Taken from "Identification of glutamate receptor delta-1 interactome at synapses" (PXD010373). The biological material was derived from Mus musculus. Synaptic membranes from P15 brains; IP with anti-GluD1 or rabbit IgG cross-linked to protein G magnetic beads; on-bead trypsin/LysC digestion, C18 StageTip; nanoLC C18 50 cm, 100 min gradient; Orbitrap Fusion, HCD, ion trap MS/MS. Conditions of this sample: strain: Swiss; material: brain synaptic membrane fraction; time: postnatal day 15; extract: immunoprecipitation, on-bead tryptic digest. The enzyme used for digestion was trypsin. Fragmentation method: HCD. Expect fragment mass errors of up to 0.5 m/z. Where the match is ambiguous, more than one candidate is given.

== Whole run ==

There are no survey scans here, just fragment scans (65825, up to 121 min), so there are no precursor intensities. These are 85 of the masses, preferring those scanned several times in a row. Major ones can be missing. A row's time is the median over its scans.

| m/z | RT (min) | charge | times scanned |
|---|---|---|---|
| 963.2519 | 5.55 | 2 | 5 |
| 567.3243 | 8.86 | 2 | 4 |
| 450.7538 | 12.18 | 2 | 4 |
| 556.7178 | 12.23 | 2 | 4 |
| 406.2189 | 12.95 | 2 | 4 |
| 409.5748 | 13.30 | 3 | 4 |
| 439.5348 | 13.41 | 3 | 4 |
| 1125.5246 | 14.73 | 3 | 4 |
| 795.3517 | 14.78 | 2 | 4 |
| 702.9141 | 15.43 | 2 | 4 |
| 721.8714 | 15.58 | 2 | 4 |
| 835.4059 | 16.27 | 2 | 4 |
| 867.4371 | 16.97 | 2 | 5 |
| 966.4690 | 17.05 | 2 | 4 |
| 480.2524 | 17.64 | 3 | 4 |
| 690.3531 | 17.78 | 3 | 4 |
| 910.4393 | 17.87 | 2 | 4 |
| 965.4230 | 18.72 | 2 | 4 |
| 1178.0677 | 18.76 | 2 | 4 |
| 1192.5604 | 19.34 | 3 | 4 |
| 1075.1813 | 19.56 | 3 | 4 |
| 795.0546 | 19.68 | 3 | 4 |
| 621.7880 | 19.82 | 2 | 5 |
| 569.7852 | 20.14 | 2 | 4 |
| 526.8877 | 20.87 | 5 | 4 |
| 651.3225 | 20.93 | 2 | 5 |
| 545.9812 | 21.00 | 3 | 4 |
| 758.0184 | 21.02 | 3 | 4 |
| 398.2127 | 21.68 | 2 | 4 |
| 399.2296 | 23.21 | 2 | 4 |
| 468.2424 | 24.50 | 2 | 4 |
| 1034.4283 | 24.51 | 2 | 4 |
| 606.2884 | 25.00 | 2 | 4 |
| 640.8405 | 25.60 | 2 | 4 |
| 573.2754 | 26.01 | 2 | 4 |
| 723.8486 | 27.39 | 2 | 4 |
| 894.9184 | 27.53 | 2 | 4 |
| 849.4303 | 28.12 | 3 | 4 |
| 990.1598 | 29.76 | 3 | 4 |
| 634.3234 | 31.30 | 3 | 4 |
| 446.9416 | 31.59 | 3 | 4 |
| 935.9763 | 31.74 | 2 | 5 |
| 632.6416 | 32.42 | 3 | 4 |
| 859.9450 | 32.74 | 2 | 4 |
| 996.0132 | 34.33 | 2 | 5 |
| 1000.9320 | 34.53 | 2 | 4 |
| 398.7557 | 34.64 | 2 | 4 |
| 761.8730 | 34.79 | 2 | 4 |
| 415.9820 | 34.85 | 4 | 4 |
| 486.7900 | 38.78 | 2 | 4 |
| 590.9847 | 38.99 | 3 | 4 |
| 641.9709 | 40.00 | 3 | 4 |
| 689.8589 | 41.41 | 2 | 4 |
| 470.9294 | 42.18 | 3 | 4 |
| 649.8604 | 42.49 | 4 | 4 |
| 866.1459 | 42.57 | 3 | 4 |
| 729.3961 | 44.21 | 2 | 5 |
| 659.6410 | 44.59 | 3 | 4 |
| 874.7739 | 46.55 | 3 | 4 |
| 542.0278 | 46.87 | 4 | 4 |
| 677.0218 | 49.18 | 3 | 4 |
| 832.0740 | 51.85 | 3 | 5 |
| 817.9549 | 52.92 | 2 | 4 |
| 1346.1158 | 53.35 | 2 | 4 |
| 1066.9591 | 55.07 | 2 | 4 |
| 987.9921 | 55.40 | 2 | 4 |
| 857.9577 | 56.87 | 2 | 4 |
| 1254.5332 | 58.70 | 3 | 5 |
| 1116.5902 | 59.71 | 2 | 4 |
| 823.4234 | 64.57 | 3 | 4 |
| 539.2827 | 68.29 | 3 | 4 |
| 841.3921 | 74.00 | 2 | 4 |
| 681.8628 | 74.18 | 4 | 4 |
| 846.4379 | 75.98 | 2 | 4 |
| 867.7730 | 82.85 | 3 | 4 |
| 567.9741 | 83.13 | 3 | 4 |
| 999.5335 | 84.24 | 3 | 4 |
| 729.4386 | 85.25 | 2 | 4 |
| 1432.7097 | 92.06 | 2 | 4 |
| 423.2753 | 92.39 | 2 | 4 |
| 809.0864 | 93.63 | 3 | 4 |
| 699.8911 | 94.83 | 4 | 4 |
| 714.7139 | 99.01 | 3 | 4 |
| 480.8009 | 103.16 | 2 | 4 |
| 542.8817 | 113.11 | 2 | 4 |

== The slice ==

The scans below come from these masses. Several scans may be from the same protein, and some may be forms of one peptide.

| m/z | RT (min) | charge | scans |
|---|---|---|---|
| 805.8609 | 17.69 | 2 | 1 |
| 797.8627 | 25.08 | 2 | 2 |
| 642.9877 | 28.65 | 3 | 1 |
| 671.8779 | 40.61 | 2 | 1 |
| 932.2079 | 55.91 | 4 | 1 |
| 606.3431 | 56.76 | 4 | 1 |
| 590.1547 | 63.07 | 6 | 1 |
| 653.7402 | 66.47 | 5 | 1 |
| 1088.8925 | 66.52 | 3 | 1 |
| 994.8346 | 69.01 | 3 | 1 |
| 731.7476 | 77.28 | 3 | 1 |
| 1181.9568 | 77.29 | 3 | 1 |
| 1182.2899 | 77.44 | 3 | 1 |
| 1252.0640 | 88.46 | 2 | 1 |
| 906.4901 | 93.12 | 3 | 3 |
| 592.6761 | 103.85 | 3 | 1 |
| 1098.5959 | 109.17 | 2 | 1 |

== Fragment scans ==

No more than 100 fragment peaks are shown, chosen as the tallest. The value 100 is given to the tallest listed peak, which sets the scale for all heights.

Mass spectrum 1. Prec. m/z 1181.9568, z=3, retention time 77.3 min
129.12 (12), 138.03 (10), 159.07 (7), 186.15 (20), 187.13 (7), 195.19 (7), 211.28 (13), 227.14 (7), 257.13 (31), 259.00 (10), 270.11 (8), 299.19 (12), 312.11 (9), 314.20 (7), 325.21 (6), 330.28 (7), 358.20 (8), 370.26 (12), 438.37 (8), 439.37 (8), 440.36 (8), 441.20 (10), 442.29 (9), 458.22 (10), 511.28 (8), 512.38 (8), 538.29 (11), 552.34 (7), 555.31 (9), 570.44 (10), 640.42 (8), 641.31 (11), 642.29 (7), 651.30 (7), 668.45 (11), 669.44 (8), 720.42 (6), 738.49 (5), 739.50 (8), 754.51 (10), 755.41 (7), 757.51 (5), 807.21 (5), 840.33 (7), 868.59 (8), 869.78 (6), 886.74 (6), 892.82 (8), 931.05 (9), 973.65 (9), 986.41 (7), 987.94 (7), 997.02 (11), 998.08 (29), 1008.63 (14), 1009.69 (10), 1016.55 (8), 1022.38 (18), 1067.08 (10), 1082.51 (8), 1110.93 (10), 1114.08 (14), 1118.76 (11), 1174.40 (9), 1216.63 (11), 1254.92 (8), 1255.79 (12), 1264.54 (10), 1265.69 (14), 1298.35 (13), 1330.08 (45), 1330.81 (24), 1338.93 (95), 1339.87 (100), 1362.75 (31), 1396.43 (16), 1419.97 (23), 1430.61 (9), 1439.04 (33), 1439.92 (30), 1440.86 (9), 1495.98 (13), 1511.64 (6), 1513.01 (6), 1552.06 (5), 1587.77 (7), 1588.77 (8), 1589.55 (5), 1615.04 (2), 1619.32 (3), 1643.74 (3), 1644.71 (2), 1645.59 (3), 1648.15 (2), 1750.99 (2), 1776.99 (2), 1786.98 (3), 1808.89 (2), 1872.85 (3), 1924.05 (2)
Fragment ions: 458.22 -> y4; 1808.89 -> y16; 1118.76 -> y20^2; 1254.92 -> y23^2 +GSQ; 1338.93 -> y25^2 +PA; 1439.04 -> y27^2 +SL; 1587.77 -> y30^2 +GQI; 186.15 -> b2 +AN; 257.13 -> b3 +A; 370.26 -> b4 +I; 555.31 -> b6 +GQ; 668.45 -> b7 +I; 1110.93 -> b22^2; 440.36 -> y4-18; 570.44 -> y5-17; 538.29 -> b6-17; 651.30 -> b7-17; 738.49 -> b8-17; 1362.75 -> b15-17; 640.42 -> a7; 129.12 -> y1-18 or b3^2; 1008.63 -> b21-18^2 or a11; 1330.08 -> y25-18^2 or y25-17^2; 1430.61 -> b28^2 or y27-17^2; 159.07 -> immonium W
Likeliest peptide: ANAIGQISLPAGSQAEINQGLWNSGPREPEIVVK, 0.90
Source protein: G protein-regulated inducer of neurite outgrowth 3 (Gprin3, Q8BWS5)

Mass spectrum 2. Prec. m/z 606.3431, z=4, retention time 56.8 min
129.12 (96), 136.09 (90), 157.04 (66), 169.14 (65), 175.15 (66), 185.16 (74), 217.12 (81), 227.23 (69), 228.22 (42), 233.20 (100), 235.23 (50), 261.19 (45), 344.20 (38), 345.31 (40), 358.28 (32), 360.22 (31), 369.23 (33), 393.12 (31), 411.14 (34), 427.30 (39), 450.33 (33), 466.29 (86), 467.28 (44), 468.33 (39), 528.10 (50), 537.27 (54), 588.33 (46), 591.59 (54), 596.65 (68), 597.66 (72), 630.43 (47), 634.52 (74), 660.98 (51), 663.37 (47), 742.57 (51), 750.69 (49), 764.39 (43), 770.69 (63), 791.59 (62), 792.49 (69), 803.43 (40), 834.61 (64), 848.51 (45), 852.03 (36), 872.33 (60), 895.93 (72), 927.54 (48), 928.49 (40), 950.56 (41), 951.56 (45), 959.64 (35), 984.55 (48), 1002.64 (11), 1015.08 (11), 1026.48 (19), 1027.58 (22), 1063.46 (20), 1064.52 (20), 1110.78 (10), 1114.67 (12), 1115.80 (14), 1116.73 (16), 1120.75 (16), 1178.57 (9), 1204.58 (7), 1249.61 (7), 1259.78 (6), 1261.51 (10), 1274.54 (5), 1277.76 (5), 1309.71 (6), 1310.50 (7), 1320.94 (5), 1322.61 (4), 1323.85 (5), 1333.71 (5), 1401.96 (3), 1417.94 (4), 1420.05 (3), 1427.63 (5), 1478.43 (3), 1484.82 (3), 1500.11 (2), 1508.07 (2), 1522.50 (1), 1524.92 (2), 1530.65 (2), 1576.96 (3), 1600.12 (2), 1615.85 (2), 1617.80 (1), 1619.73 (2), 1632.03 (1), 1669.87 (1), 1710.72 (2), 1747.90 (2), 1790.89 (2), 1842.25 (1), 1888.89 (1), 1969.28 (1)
Fragment ions: 175.15 -> y1 +R; 369.23 -> y3 +PP; 185.16 -> y3^2; 466.29 -> y4 +P; 950.56 -> y8; 1063.46 -> y9 +I; 1120.75 -> y10 +G; 596.65 -> y11^2 +A; 1320.94 -> y12 +E; 660.98 -> y12^2; 742.57 -> y13^2 +Y; 834.61 -> y15^2 +SP; 261.19 -> b2 +FI; 1027.58 -> b19^2; 157.04 -> y1-18; 1115.80 -> b21-18^2; 233.20 -> a2; 136.09 -> immonium Y
Likeliest peptide: FINPAIVSPYEAGILDKKPPPR, 0.99
Source protein: Neurofibromin (Nf1, Q04690)

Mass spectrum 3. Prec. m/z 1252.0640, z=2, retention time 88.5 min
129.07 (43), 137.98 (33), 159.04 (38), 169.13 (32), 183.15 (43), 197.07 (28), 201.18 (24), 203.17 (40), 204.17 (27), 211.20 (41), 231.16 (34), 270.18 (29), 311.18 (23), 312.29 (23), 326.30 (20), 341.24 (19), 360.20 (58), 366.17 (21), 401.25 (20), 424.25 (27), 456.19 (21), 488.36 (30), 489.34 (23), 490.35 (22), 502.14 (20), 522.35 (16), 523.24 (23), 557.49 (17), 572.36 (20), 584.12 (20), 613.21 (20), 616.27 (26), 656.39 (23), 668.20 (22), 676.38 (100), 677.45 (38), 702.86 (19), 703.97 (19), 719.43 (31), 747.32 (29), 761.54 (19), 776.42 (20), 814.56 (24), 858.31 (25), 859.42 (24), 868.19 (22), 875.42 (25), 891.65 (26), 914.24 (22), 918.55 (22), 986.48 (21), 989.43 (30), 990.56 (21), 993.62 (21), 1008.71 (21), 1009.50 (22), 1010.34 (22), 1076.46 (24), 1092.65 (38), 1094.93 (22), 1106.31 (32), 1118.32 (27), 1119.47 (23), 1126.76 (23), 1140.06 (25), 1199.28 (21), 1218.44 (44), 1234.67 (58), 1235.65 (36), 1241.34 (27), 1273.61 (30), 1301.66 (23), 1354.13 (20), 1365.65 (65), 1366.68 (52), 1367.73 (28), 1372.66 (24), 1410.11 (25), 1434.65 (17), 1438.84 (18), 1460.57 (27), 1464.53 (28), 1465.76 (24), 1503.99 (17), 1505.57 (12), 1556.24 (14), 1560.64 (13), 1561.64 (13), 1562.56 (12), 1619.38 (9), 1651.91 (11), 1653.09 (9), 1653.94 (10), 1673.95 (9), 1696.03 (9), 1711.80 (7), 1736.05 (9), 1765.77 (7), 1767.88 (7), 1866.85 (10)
Fragment ions: 676.38 -> y6; 747.32 -> y7 +A; 875.42 -> y8 +Q; 989.43 -> y9 +N; 1076.46 -> y10 +S; 1234.67 -> y12 +GT; 1365.65 -> y13 +M; 1765.77 -> y16 +DWV; 1866.85 -> y17 +T; 231.16 -> b2 +MV; 360.20 -> b3 +E; 523.24 -> b4 +Y; 129.07 -> y1-18; 719.43 -> b6-18; 203.17 -> a2; 159.04 -> immonium W; 677.45 -> y6 13C; 990.56 -> y9 13C; 1235.65 -> y12 13C; 1366.68 -> y13 13C
Likeliest peptide: MVEYLTDWVMGTSNQAADDDIK isolated at M+1, 0.99
Source protein: Neurofibromin (Nf1, Q04690)

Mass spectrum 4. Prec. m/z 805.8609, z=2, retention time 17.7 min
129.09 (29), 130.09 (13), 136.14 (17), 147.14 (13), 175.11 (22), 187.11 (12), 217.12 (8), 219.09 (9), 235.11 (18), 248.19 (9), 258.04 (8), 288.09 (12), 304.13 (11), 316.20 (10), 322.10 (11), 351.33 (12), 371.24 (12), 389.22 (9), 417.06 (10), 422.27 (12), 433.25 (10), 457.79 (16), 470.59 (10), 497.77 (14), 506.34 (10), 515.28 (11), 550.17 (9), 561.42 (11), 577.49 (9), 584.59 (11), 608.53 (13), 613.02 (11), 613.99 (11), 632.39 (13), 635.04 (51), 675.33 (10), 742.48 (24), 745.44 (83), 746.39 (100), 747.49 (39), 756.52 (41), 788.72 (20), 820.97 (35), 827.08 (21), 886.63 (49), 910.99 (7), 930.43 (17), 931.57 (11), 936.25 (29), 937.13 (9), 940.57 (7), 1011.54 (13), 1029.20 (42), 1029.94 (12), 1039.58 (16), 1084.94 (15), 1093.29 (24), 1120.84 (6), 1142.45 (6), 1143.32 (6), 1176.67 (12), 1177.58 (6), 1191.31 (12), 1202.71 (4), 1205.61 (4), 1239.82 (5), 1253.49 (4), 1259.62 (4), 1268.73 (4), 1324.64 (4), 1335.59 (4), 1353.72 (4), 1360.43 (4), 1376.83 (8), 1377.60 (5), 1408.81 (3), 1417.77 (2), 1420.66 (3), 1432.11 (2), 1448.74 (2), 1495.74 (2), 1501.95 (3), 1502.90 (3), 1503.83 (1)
Fragment ions: 147.14 -> y1 +K; 248.19 -> y2 +T; 433.25 -> y4 +AN; 561.42 -> y5 +Q; 745.44 -> y7 +PS; 930.43 -> y9 +GQ; 1176.67 -> y11 +DM; 1376.83 -> y13 +SL; 235.11 -> b2 +SM(ox); 322.10 -> b3 +S; 550.17 -> b5 +LD; 129.09 -> y1-18; 217.12 -> b2-18; 304.13 -> b3-18; 417.06 -> b4-18; 1335.59 -> a13; 931.57 -> y9 13C; 1177.58 -> y11 13C
Likeliest peptide: SM(ox)SLDMGQPSQANTK, 0.90
Source protein: Neurofibromin (Nf1, Q04690)

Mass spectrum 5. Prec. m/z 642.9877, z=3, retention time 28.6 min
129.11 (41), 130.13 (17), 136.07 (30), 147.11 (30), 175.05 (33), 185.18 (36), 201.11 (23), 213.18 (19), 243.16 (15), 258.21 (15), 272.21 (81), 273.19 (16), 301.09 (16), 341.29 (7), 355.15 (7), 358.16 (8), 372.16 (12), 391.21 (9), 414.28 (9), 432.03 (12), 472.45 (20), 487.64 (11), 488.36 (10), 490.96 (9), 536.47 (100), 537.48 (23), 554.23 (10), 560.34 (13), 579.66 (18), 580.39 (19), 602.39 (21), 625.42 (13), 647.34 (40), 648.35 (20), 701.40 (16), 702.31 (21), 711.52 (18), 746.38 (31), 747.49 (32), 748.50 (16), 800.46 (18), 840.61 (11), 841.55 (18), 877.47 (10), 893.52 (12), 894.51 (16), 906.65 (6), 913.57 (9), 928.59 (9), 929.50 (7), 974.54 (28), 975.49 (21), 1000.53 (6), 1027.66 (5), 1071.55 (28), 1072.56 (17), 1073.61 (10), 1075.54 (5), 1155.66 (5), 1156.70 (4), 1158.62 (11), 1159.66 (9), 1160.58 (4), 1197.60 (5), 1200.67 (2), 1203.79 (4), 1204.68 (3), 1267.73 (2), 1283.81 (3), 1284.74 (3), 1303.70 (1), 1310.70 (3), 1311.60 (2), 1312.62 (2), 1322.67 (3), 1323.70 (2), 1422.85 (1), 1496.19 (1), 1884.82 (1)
Fragment ions: 147.11 -> y1 +K; 746.38 -> y7; 877.47 -> y8 +M; 974.54 -> y9 +P; 487.64 -> y9^2; 1071.55 -> y10 +P; 536.47 -> y10^2; 358.16 -> y10^3; 1158.62 -> y11 +S; 579.66 -> y11^2; 175.05 -> b2 +SS; 129.11 -> y1-18; 301.09 -> b4-18; 414.28 -> y3-18 or b5-18; 747.49 -> y14^2 or b16^2; 136.07 -> immonium Y; 975.49 -> y9 13C; 1072.56 -> y10 13C; 1159.66 -> y11 13C
Likeliest peptide: SSSGLATYSPPMGAVSERK isolated at M+2, 0.98
Source protein: Neurofibromin (Nf1, Q04690)

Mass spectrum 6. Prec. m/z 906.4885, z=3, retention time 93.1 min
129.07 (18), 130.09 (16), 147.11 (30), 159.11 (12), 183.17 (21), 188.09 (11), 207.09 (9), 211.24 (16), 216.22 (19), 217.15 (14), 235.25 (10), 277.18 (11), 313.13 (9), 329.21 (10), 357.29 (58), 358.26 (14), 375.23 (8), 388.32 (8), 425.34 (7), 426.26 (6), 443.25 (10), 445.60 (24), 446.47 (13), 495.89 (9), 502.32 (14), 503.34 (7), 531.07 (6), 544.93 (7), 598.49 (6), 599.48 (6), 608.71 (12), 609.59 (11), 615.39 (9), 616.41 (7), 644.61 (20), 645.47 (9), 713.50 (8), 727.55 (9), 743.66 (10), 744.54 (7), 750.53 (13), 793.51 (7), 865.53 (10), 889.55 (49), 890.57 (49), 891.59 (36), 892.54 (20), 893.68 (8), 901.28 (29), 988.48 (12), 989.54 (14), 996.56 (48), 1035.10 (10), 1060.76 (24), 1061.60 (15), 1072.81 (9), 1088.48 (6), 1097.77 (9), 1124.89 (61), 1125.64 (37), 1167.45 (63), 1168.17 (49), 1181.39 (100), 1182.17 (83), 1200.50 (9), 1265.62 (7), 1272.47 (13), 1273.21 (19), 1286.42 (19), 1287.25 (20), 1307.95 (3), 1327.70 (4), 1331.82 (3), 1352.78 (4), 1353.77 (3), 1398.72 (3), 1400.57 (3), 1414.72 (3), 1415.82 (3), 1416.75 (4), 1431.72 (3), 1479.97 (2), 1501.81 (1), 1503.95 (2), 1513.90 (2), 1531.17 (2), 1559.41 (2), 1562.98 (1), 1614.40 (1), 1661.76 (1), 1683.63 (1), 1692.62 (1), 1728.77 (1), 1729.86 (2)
Fragment ions: 147.11 -> y1 +K; 357.29 -> y3 +PI; 598.49 -> y5 +QL; 727.55 -> y6 +E; 1331.82 -> y11; 1501.81 -> y13 +AV; 1088.48 -> b9; 544.93 -> b9^2; 608.71 -> b10^2 +Q; 644.61 -> b11^2 +A; 743.66 -> b13^2 +VV; 1060.76 -> b18^2; 1124.89 -> b19^2 +Q; 1181.39 -> b20^2 +L; 1286.42 -> b22^2 +PI; 129.07 -> y1-18; 989.54 -> y8 or b8; 159.11 -> immonium W; 358.26 -> y3 13C
Likeliest peptide: (ac)-AAHRPVEWVQAVVSRFDEQLPIK, 0.99
Source protein: Neurofibromin (Nf1, Q04690)

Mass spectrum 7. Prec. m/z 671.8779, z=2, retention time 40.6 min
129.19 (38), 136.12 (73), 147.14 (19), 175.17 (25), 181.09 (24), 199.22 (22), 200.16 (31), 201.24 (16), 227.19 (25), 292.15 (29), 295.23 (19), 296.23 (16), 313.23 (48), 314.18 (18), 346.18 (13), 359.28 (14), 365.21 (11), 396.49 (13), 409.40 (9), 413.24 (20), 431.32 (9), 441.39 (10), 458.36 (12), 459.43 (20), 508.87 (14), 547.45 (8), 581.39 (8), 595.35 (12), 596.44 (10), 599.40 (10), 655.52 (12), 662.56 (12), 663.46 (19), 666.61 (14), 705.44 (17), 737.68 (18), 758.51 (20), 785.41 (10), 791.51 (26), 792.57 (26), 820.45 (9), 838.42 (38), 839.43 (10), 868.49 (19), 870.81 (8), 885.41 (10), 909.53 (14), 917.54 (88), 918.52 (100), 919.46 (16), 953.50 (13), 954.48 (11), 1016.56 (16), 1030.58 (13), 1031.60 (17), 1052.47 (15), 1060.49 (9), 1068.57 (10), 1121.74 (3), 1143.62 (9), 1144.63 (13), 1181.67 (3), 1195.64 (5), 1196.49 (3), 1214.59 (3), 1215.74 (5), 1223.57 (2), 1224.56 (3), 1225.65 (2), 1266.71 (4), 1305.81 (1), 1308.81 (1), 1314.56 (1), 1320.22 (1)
Fragment ions: 175.17 -> y1 +R; 458.36 -> y4 +PVS; 820.45 -> y7 +AQY; 917.54 -> y8 +P; 459.43 -> y8^2; 1030.58 -> y9 +L; 1143.62 -> y10 +L; 1214.59 -> y11 +A; 200.16 -> b2 +QA; 313.23 -> b3 +L; 885.41 -> b8; 295.23 -> b3-18; 409.40 -> b4-17; 705.44 -> b7-17; 868.49 -> b8-17; 136.12 -> immonium Y
Likeliest peptide: QALLPAQYPVSR, 0.99
Source protein: G protein-regulated inducer of neurite outgrowth 3 (Gprin3, Q8BWS5)

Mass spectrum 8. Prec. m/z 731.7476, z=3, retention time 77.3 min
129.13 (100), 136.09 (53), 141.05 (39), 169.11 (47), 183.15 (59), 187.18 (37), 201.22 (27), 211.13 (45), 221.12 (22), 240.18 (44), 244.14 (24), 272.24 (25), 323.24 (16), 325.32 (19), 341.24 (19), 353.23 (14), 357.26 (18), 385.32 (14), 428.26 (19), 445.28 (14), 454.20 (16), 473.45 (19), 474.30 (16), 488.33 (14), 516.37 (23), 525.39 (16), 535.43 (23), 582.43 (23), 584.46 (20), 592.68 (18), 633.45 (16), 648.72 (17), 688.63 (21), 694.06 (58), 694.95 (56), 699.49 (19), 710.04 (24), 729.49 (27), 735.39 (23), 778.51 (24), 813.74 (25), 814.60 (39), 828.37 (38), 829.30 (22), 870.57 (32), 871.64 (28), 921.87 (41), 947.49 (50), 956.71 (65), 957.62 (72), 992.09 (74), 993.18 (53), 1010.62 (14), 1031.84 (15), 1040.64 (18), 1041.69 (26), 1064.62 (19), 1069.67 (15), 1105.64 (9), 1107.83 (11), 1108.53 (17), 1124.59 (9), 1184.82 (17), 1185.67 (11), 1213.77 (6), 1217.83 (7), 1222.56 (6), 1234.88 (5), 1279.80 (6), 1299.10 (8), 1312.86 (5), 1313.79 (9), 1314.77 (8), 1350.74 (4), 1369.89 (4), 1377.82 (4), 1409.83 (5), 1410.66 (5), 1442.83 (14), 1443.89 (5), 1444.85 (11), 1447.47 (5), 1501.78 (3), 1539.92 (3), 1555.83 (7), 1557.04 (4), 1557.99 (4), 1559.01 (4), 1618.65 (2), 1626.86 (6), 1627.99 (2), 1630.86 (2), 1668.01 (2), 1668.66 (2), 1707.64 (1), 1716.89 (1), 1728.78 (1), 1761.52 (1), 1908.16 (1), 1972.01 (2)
Fragment ions: 445.28 -> y4; 582.43 -> y5 +H; 729.49 -> y6 +F; 828.37 -> y7 +V; 1069.67 -> y9 +LK; 535.43 -> y9^2; 1184.82 -> y10 +D; 592.68 -> y10^2; 1313.79 -> y11 +E; 1442.83 -> y12 +E; 1555.83 -> y13 +L; 778.51 -> y13^2; 1626.86 -> y14 +A; 813.74 -> y14^2; 870.57 -> y15^2 +L; 992.09 -> y18^2 +AAT; 1040.64 -> y19^2 +P; 694.06 -> y19^3; 211.13 -> b2 +LP; 353.23 -> b4 +AA; 454.20 -> b5 +T; 1124.59 -> b11; 129.13 -> y1-18; 428.26 -> y4-17; 1031.84 -> y19-18^2; 183.15 -> a2; 325.32 -> a4; 956.71 -> y8 or y17^2; 829.30 -> y7 13C; 1185.67 -> y10 13C; 1314.77 -> y11 13C; 1443.89 -> y12 13C; 1627.99 -> y14 13C
Likeliest peptide: LPAATLALEEDLKVFHNALK, 0.99
Source protein: Neurofibromin (Nf1, Q04690)

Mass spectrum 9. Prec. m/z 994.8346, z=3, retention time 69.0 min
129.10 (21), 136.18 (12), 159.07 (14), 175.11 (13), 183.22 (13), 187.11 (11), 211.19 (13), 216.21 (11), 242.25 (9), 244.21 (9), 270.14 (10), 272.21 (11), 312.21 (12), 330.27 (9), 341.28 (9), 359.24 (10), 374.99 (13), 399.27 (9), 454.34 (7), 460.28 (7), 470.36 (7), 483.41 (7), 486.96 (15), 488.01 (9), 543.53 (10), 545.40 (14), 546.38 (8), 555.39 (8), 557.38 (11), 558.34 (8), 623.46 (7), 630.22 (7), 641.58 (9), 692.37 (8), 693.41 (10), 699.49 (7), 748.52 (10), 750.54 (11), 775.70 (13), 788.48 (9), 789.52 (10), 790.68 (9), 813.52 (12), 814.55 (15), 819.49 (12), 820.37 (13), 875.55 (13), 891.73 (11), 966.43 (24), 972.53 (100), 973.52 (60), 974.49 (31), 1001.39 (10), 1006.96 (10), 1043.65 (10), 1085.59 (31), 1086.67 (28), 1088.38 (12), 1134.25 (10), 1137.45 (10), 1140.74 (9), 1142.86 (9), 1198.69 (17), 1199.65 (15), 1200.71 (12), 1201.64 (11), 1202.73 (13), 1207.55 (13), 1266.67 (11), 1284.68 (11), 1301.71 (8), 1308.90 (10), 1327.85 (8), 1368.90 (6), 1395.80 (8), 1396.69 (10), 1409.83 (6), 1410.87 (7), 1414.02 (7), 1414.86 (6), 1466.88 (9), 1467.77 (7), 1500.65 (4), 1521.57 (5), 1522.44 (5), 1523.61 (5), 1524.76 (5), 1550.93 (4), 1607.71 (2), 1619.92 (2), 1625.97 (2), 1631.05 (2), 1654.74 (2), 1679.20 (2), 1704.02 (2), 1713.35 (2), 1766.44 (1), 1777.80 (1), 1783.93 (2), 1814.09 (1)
Fragment ions: 175.11 -> y1 +R; 272.21 -> y2 +P; 359.24 -> y3 +S; 545.40 -> y5 +SV; 788.48 -> y7 +NE; 875.55 -> y8 +S; 972.53 -> y9 +P; 486.96 -> y9^2; 1085.59 -> y10 +L; 543.53 -> y10^2; 1198.69 -> y11 +I; 1814.09 -> y17; 159.07 -> b2 +AS; 1466.88 -> b14; 1654.74 -> b16 +TS; 341.28 -> y3-18; 1396.69 -> y13-17; 270.14 -> b3-18; 470.36 -> b5-18; 460.28 -> a5; 973.52 -> y9 13C; 1199.65 -> y11 13C; 1467.77 -> b14 13C
Likeliest peptide: ASESITDVHLNDLATSQILPSNESVSPR isolated at M+2, 0.95
Source protein: Ubiquitin carboxyl-terminal hydrolase 33 (Usp33, Q8R5K2)

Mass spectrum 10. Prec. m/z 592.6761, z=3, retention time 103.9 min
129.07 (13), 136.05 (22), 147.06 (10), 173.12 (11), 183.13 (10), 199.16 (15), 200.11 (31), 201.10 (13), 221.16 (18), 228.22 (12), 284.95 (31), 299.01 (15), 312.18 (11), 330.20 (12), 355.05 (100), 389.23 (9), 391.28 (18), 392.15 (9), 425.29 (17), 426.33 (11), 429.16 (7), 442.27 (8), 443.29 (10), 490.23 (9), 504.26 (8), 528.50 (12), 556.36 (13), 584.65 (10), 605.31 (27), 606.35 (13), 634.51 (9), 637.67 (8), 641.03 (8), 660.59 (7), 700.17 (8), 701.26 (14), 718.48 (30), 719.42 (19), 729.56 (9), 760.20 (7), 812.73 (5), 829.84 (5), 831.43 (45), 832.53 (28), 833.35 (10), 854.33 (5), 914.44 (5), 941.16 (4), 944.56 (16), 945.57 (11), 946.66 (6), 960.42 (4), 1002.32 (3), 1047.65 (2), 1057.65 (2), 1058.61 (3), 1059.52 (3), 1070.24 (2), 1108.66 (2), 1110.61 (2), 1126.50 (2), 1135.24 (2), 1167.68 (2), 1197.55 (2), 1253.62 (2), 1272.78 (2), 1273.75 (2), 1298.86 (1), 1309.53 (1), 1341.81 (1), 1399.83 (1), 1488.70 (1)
Fragment ions: 147.06 -> y1 +K; 389.23 -> y3 +LE; 490.23 -> y4 +T; 605.31 -> y5 +D; 718.48 -> y6 +L; 944.56 -> y8 +II; 1057.65 -> y9 +L; 1272.78 -> y11 +SQ; 228.22 -> b2 +NL; 391.28 -> b3 +Y; 504.26 -> b4 +L; 1058.61 -> b9; 129.07 -> y1-18; 1167.68 -> y10-18; 200.11 -> a2; 831.43 -> y7 or y14^2; 136.05 -> immonium Y; 606.35 -> y5 13C; 1273.75 -> y11 13C
Likeliest peptide: NLYLSQLIILDTLEK, 0.99
Source protein: Neurofibromin (Nf1, Q04690)

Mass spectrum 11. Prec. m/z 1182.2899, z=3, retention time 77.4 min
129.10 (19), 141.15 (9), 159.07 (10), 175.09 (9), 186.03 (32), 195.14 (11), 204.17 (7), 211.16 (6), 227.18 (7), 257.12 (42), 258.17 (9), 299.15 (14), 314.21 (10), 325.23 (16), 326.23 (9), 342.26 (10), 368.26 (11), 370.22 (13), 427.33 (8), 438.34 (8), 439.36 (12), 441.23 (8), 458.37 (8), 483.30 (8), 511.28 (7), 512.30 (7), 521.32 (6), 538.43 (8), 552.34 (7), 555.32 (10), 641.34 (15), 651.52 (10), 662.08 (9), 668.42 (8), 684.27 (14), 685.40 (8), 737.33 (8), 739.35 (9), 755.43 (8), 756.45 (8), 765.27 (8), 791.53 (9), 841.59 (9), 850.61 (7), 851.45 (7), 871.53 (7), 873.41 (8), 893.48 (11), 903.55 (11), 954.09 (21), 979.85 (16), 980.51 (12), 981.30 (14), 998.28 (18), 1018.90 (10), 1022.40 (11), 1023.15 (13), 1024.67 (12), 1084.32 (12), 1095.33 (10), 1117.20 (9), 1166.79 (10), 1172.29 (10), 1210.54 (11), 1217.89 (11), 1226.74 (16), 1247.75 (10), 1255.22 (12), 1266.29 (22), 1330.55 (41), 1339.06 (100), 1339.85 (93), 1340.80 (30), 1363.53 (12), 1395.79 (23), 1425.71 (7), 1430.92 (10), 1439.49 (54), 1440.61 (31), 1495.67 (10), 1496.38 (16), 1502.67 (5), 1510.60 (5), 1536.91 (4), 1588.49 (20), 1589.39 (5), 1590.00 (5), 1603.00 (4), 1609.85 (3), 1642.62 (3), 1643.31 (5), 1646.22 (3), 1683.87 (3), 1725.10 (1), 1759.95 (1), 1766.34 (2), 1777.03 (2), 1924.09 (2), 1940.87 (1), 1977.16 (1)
Against scan 1, this peptide measures about 1.00 Da heavier. Recurring here: that scan's b3, b4, b6, b7, y4, y23^2, y25^2 and y27^2.
Fragment ions: 458.37 -> y4; 684.27 -> y6 +PE; 1210.54 -> y11; 841.59 -> y15^2; 1924.09 -> y17 +NQ; 1018.90 -> y18^2 +I; 1226.74 -> y22^2; 1255.22 -> y23^2 +G; 1339.06 -> y25^2 +PA; 893.48 -> y25^3; 1395.79 -> y26^2 +L; 1439.49 -> y27^2 +S; 1495.67 -> y28^2 +I; 1588.49 -> y30^2 +GQ; 186.03 -> b2 +AN; 257.12 -> b3 +A; 370.22 -> b4 +I; 427.33 -> b5 +G; 555.32 -> b6 +Q; 668.42 -> b7 +I; 755.43 -> b8 +S; 483.30 -> b10^2 +LP; 441.23 -> y4-17; 737.33 -> b8-18; 850.61 -> b9-18; 129.10 -> y1-18 or b3^2; 1330.55 -> y25-18^2 or y25-17^2; 159.07 -> immonium W; 685.40 -> y6 13C
Likeliest peptide: ANAIGQISLPAGSQAEINQGLWN(deam)SGPREPEIVVK, 0.80 / ANAIGQISLPAGSQAEIN(deam)QGLWNSGPREPEIVVK, 0.10 / ANAIGQISLPAGSQAEINQ(deam)GLWNSGPREPEIVVK, 0.05
Source protein: G protein-regulated inducer of neurite outgrowth 3 (Gprin3, Q8BWS5)

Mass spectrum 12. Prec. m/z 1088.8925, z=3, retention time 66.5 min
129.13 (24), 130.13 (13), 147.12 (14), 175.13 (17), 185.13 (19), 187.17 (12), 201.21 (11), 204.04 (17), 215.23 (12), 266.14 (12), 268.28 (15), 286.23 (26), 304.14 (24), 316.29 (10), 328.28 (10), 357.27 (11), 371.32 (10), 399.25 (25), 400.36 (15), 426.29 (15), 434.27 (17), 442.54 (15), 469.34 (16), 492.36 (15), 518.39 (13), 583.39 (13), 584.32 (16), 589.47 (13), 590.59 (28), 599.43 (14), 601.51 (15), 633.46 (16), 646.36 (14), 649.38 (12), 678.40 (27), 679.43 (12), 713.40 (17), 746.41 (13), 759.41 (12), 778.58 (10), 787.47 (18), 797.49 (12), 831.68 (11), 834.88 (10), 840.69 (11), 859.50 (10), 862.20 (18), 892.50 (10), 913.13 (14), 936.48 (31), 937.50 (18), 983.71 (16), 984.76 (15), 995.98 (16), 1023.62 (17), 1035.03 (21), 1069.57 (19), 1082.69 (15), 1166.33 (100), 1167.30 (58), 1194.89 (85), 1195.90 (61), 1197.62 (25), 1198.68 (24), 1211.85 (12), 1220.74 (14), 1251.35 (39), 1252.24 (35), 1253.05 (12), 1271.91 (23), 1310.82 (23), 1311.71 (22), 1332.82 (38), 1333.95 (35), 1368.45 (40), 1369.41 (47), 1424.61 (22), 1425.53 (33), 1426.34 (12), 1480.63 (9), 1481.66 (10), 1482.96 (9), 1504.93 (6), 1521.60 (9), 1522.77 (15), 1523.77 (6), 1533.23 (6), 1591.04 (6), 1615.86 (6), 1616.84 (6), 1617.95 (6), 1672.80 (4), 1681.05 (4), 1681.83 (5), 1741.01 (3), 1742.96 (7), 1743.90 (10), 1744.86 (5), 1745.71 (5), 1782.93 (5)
Fragment ions: 147.12 -> y1 +K; 268.28 -> y5^2; 649.38 -> y6 +N; 936.48 -> y9 +SSL; 1742.96 -> y16; 1166.33 -> y21^2; 1194.89 -> y22^2 +G; 1251.35 -> y23^2 +L; 1332.82 -> y24^2 +Y; 1368.45 -> y25^2 +A; 1424.61 -> y26^2 +L; 1481.66 -> y27^2 +L; 304.14 -> b3 +MAT; 601.51 -> b6 +LLA; 1522.77 -> b14; 129.13 -> y1-18; 185.13 -> b2-18; 399.25 -> b4-18; 583.39 -> b6-18; 746.41 -> b7-18; 859.50 -> b8-18; 1504.93 -> b14-18; 175.13 -> a2; 937.50 -> y9 13C; 1523.77 -> b14 13C
Likeliest peptide: MATLLAYLGPPEHKPVADTHWSSLNLTSSK, 0.90
Source protein: Neurofibromin (Nf1, Q04690)

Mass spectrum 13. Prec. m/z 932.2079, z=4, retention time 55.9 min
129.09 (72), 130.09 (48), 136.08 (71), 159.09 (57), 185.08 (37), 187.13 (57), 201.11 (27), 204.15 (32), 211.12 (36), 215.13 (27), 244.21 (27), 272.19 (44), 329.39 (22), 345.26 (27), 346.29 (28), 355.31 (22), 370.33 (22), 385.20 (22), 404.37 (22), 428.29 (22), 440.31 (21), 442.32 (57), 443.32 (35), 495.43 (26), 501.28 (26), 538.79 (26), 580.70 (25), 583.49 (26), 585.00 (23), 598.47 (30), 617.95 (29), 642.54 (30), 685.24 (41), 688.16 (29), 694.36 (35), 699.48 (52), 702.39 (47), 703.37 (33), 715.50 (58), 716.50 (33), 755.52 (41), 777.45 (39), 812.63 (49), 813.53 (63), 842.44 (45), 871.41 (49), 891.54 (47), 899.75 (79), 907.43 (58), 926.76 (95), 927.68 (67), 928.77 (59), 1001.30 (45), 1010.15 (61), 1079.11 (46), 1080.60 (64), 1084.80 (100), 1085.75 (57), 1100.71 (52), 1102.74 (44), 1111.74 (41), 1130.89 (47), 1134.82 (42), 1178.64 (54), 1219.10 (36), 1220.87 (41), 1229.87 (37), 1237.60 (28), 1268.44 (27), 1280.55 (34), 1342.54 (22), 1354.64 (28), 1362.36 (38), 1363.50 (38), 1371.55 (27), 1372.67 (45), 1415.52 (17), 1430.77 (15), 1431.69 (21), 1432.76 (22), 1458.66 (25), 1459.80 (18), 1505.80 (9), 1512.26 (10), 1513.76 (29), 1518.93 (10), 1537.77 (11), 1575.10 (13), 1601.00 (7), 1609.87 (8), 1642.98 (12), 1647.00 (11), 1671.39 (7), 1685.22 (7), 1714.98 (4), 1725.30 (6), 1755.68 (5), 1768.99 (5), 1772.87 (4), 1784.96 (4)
Fragment ions: 345.26 -> y3 +LGR; 442.32 -> y4 +P; 702.39 -> y6 +PY; 1371.55 -> y12; 1458.66 -> y13 +S; 385.20 -> b3 +RLD; 370.33 -> b6^2 +RTP; 755.52 -> b13^2; 685.24 -> b18^3; 1084.80 -> b19^2 +D; 1362.36 -> b25^2; 1512.26 -> b27^2 +WN; 215.13 -> y2-17; 1354.64 -> y12-17; 129.09 -> a1; 642.54 -> b5 or b11^2; 136.08 -> immonium Y; 159.09 -> immonium W; 1459.80 -> y13 13C
Likeliest peptide: RLDRTPSQQSNILDNGQEDVSPSGQWNPYPLGR isolated at M+1, 0.85 / RLDRTPSQQSNILDN(deam)GQEDVSPSGQWNPYPLGR, 0.05 / RLDRTPSQQSN(deam)ILDNGQEDVSPSGQWNPYPLGR, 0.05
Source protein: Leucine-rich repeat-containing protein 7 (Lrrc7, Q80TE7)

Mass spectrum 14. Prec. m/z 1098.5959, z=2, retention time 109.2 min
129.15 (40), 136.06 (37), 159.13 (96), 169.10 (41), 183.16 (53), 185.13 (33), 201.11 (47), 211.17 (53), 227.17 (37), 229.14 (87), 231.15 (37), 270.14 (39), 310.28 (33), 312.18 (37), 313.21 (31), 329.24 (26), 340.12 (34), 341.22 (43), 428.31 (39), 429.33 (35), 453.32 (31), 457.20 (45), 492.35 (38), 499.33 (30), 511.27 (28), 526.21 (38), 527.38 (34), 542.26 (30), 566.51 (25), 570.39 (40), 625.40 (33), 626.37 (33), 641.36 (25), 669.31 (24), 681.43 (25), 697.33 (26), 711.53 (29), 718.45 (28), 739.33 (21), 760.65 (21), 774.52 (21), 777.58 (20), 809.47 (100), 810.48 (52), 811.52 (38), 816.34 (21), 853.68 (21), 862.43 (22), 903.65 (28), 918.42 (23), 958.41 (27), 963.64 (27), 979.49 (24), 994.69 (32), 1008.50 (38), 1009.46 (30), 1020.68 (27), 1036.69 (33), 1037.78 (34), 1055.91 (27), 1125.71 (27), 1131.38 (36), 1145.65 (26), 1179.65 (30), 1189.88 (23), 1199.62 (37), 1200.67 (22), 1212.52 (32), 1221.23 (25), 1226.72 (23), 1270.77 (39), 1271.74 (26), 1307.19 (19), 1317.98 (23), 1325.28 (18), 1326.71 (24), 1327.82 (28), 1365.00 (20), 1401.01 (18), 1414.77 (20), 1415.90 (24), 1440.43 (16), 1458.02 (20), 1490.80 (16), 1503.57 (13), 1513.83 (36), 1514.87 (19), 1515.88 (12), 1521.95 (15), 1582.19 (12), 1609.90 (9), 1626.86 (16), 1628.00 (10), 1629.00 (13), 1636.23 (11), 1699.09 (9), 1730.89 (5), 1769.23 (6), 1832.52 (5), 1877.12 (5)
Fragment ions: 641.36 -> y5; 809.47 -> y7 +PA; 979.49 -> y9 +GI; 1036.69 -> y10 +G; 1199.62 -> y11 +Y; 1270.77 -> y12 +A; 1513.83 -> y14 +GW; 1626.86 -> y15 +I; 329.24 -> b4; 457.20 -> b6 +AG; 570.39 -> b7 +I; 129.15 -> y1-18; 1609.90 -> y15-17; 136.06 -> immonium Y; 159.13 -> immonium W; 810.48 -> y7 13C; 1200.67 -> y11 13C; 1271.74 -> y12 13C; 1514.87 -> y14 13C; 1628.00 -> y15 13C
Likeliest peptide: AAVSAGIIGWAYGGIPAFIYAK, 0.90
Source protein: Complex I assembly factor TIMMDC1, mitochondrial (Timmdc1, Q8BUY5)

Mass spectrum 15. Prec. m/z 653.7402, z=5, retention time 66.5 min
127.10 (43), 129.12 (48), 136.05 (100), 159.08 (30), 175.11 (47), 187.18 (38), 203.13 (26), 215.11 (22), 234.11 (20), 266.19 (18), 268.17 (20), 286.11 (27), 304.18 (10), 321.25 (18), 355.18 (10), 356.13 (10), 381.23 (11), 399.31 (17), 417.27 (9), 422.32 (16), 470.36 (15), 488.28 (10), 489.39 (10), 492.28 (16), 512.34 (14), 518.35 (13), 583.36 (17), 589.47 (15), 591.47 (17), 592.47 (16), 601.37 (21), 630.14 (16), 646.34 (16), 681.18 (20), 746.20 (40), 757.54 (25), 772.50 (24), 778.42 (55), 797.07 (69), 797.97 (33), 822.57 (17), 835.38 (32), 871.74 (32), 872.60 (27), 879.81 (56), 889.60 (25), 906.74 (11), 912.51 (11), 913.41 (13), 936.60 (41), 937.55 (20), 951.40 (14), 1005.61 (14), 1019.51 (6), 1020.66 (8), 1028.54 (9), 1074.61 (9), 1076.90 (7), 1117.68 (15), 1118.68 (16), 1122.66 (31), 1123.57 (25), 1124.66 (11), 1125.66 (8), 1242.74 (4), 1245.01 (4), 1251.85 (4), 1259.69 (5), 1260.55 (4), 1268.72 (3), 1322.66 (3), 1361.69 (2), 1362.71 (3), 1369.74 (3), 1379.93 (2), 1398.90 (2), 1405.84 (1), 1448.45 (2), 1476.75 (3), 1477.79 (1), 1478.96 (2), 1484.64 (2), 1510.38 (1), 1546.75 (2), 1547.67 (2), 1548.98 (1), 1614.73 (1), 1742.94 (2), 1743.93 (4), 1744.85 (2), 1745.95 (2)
The same neutral mass as scan 12, in a different charge state and at about the same time. Recurring here: scan 12's b3, b6, y5^2, y9 and y16.
Fragment ions: 234.11 -> y2 +SK; 321.25 -> y3 +S; 422.32 -> y4 +T; 268.17 -> y5^2 +L; 936.60 -> y9; 1122.66 -> y10 +W; 1259.69 -> y11 +H; 681.18 -> y12^2 +T; 1546.75 -> y14 +AD; 1742.94 -> y16 +PV; 871.74 -> y16^2; 1117.68 -> y20^2; 797.07 -> y22^3 +GP; 203.13 -> b2 +MA; 304.18 -> b3 +T; 417.27 -> b4 +L; 601.37 -> b6 +LA; 835.38 -> b23^3; 129.12 -> y1-18; 518.35 -> y5-17; 286.11 -> b3-18; 399.31 -> b4-18; 512.34 -> b5-18; 583.36 -> b6-18; 175.11 -> a2; 136.05 -> immonium Y; 159.08 -> immonium W; 937.55 -> y9 13C; 1123.57 -> y10 13C; 1260.55 -> y11 13C; 1547.67 -> y14 13C
Likeliest peptide: MATLLAYLGPPEHKPVADTHWSSLNLTSSK, 0.99
Source protein: Neurofibromin (Nf1, Q04690)

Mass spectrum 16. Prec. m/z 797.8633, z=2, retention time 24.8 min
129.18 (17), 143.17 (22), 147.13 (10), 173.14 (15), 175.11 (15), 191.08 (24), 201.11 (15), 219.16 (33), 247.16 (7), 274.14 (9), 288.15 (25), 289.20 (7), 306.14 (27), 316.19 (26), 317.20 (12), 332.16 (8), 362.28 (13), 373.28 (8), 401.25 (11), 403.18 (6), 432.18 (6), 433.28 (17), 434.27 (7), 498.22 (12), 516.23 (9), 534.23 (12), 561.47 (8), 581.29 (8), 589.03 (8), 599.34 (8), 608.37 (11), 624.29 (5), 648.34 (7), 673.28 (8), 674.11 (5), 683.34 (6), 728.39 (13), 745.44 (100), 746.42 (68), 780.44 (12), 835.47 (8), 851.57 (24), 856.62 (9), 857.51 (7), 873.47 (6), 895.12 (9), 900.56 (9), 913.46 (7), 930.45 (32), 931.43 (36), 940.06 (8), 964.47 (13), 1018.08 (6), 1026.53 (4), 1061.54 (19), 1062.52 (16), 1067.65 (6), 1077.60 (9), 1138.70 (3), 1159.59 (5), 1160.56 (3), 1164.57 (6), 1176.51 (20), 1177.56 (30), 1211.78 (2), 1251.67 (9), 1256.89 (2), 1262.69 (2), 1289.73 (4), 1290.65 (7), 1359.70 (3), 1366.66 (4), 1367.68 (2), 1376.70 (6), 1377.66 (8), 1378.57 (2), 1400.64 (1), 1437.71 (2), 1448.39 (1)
Compared with scan 4, this peptide measures about 16.00 Da lighter. Shared peaks include that scan's y1, y4, y5, y7, y9, y11 and y13. Shifted by that mass: scan 4's b2 to 219.16, b3 to 306.14, b5 to 534.23.
Fragment ions: 147.13 -> y1 +K; 362.28 -> y3 +NT; 433.28 -> y4 +A; 561.47 -> y5 +Q; 648.34 -> y6 +S; 745.44 -> y7 +P; 373.28 -> y7^2; 873.47 -> y8 +Q; 930.45 -> y9 +G; 1061.54 -> y10 +M; 1176.51 -> y11 +D; 589.03 -> y11^2; 1289.73 -> y12 +L; 1376.70 -> y13 +S; 219.16 -> b2 +SM; 306.14 -> b3 +S; 534.23 -> b5 +LD; 129.18 -> y1-18; 728.39 -> y7-17; 913.46 -> y9-17; 1159.59 -> y11-17; 1359.70 -> y13-17; 201.11 -> b2-18; 288.15 -> b3-18; 401.25 -> b4-18; 516.23 -> b5-18; 191.08 -> a2; 434.27 -> y4 13C; 1062.52 -> y10 13C; 1160.56 -> y11-17 13C
Likeliest peptide: SMSLDMGQPSQANTK, 0.99
Source protein: Neurofibromin (Nf1, Q04690)

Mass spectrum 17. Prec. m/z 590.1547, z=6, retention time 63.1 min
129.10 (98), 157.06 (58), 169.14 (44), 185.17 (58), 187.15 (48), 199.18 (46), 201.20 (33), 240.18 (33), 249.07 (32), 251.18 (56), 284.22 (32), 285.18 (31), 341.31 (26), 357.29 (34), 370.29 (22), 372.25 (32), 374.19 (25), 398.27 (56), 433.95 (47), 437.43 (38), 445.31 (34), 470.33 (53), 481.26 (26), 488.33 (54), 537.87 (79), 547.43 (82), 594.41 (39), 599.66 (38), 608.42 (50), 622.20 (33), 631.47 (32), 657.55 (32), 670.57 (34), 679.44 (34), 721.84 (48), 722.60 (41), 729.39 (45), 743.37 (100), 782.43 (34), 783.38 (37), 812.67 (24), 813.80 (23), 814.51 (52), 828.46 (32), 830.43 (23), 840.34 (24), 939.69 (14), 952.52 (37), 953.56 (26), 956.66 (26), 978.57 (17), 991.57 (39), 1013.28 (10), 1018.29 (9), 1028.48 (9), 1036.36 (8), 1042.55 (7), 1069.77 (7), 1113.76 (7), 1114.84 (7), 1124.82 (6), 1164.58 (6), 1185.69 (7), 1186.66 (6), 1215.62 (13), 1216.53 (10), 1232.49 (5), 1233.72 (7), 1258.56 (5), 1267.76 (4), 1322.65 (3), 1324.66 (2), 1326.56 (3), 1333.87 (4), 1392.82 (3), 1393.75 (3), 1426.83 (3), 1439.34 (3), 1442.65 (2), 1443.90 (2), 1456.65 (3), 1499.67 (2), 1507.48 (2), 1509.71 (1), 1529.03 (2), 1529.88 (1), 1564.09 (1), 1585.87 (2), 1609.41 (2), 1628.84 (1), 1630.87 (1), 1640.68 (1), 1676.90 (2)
Relative to scan 8, this peptide measures about 1342.66 Da heavier. Shared peaks include scan 8's y4, y6, y7, y9 and y12.
Fragment ions: 445.31 -> y4; 729.39 -> y6 +FH; 828.46 -> y7 +V; 1069.77 -> y9 +LK; 657.55 -> y11^2 +ED; 1442.65 -> y12 +E; 721.84 -> y12^2; 185.17 -> b2 +LA; 830.43 -> b7; 1215.62 -> b10 +EQQ; 608.42 -> b10^2; 1456.65 -> b12 +KL; 129.10 -> y1-18; 939.69 -> y8-17; 1326.56 -> b11-17; 157.06 -> a2; 956.66 -> y8 or y17^2; 1216.53 -> b10 13C
Likeliest peptide: LAEHIEHEQQKLPAATLALEEDLKVFHNALK, 0.98
Source protein: Neurofibromin (Nf1, Q04690)

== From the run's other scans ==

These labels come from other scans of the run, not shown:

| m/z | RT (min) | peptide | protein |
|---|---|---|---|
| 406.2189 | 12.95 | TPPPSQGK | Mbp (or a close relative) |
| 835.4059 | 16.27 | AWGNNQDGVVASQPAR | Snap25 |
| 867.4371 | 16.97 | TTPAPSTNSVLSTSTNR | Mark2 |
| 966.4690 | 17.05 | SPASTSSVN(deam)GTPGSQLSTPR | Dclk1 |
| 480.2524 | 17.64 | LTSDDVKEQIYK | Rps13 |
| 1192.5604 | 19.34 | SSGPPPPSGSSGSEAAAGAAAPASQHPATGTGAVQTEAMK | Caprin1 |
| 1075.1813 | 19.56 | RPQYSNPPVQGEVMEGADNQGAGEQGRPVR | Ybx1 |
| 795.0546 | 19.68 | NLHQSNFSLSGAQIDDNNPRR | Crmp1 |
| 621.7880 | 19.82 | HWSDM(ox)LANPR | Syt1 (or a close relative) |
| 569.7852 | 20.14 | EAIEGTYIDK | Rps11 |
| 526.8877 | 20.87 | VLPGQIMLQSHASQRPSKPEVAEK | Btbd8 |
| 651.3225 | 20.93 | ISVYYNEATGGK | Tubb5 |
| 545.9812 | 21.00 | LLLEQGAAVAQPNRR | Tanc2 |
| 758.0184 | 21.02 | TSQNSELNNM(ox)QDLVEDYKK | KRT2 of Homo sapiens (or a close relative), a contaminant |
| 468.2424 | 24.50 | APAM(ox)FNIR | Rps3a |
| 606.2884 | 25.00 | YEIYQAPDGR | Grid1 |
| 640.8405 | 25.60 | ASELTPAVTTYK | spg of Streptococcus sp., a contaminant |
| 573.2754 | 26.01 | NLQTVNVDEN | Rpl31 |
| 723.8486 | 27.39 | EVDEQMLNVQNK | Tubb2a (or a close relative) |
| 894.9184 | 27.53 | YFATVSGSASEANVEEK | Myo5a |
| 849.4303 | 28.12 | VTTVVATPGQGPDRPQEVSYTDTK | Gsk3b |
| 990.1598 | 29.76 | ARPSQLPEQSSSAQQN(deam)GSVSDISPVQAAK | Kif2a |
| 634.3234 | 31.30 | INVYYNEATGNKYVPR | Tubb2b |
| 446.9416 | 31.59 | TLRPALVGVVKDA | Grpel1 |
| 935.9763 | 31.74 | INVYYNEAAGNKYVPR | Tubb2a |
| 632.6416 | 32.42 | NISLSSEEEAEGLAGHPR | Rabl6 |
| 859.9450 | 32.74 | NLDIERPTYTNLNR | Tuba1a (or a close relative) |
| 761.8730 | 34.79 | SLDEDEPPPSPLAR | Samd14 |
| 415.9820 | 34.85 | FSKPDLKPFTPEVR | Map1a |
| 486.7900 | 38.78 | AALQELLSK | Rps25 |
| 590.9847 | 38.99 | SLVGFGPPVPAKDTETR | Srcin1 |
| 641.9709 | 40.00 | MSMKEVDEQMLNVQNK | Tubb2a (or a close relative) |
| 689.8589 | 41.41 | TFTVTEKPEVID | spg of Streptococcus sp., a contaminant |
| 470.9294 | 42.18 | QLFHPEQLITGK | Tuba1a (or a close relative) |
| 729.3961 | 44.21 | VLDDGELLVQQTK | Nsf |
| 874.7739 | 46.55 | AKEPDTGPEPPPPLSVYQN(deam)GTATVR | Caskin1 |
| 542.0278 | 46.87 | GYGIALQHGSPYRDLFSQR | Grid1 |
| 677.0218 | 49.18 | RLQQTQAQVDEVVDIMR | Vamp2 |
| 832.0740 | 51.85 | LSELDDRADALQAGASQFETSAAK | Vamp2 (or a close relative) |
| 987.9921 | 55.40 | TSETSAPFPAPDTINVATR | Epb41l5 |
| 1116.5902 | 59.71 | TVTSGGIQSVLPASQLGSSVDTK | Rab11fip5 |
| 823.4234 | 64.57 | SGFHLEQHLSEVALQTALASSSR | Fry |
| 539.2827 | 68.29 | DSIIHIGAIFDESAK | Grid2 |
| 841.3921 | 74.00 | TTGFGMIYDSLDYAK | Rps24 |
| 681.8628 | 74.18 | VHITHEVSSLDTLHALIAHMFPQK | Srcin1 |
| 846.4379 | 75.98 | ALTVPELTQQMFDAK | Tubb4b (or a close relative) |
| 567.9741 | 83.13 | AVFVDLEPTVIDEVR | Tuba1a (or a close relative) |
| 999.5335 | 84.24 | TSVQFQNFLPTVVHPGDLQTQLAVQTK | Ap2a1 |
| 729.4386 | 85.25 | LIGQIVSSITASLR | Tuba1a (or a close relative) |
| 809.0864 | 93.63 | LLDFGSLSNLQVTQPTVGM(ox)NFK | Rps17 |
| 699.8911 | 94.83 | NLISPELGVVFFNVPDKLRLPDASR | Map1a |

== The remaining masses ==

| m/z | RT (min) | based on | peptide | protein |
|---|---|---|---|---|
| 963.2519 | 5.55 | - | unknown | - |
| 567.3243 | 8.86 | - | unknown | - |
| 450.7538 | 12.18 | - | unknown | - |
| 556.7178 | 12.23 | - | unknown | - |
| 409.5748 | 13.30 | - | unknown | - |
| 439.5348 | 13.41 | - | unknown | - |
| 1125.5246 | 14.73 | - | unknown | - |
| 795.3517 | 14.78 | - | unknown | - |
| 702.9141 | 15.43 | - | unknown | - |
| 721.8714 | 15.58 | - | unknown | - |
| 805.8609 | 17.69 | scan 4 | SM(ox)SLDMGQPSQANTK | Nf1 |
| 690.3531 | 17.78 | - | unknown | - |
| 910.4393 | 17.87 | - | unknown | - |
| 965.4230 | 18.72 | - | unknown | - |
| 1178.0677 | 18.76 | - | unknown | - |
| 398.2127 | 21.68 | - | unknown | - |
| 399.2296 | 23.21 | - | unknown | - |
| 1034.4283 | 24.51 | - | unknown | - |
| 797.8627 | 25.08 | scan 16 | SMSLDMGQPSQANTK | Nf1 |
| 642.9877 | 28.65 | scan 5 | SSSGLATYSPPMGAVSERK isolated at M+2 | Nf1 |
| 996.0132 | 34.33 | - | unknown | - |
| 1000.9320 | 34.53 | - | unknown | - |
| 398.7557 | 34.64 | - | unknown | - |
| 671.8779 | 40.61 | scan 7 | QALLPAQYPVSR | Gprin3 |
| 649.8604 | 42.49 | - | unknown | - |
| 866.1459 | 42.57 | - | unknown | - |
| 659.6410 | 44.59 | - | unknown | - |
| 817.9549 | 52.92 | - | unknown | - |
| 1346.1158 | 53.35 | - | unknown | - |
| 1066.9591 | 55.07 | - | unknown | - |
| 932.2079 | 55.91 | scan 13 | RLDRTPSQQSNILDNGQEDVSPSGQWNPYPLGR isolated at M+1 | Lrrc7 |
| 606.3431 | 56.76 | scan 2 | FINPAIVSPYEAGILDKKPPPR | Nf1 |
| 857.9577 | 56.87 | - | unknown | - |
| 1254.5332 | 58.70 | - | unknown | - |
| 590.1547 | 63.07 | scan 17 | LAEHIEHEQQKLPAATLALEEDLKVFHNALK | Nf1 |
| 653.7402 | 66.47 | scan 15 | MATLLAYLGPPEHKPVADTHWSSLNLTSSK | Nf1 |
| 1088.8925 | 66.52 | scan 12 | MATLLAYLGPPEHKPVADTHWSSLNLTSSK | Nf1 |
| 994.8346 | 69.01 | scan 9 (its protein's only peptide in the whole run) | ASESITDVHLNDLATSQILPSNESVSPR isolated at M+2 | Usp33 (rests on one peptide) |
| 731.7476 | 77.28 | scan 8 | LPAATLALEEDLKVFHNALK | Nf1 |
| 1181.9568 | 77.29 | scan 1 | ANAIGQISLPAGSQAEINQGLWNSGPREPEIVVK | Gprin3 |
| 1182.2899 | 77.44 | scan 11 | ANAIGQISLPAGSQAEINQGLWN(deam)SGPREPEIVVK (site uncertain) | Gprin3 |
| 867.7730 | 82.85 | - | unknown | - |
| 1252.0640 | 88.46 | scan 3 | MVEYLTDWVMGTSNQAADDDIK isolated at M+1 | Nf1 |
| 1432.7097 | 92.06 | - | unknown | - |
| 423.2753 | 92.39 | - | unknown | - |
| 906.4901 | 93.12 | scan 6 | (ac)-AAHRPVEWVQAVVSRFDEQLPIK | Nf1 |
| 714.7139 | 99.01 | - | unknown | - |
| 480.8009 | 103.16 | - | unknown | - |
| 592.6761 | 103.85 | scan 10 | NLYLSQLIILDTLEK | Nf1 |
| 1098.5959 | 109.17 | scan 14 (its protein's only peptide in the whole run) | AAVSAGIIGWAYGGIPAFIYAK | Timmdc1 (rests on one peptide) |
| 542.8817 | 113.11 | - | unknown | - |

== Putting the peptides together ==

- Scans 1, 7 and 11: 2 peptides of G protein-regulated inducer of neurite outgrowth 3 (Gprin3, Q8BWS5). These scans cover residues 274-285 and 454-487 of its 763 residues.
- Scans 2, 3, 4, 5, 6, 8, 10, 12, 15, 16 and 17: 9 peptides of Neurofibromin (Nf1, Q04690). These scans cover residues 2-24, 78-92, 858-876, 1043-1064, 1415-1436, 1541-1570, 1717-1747 and 2523-2537 of its 2841 residues.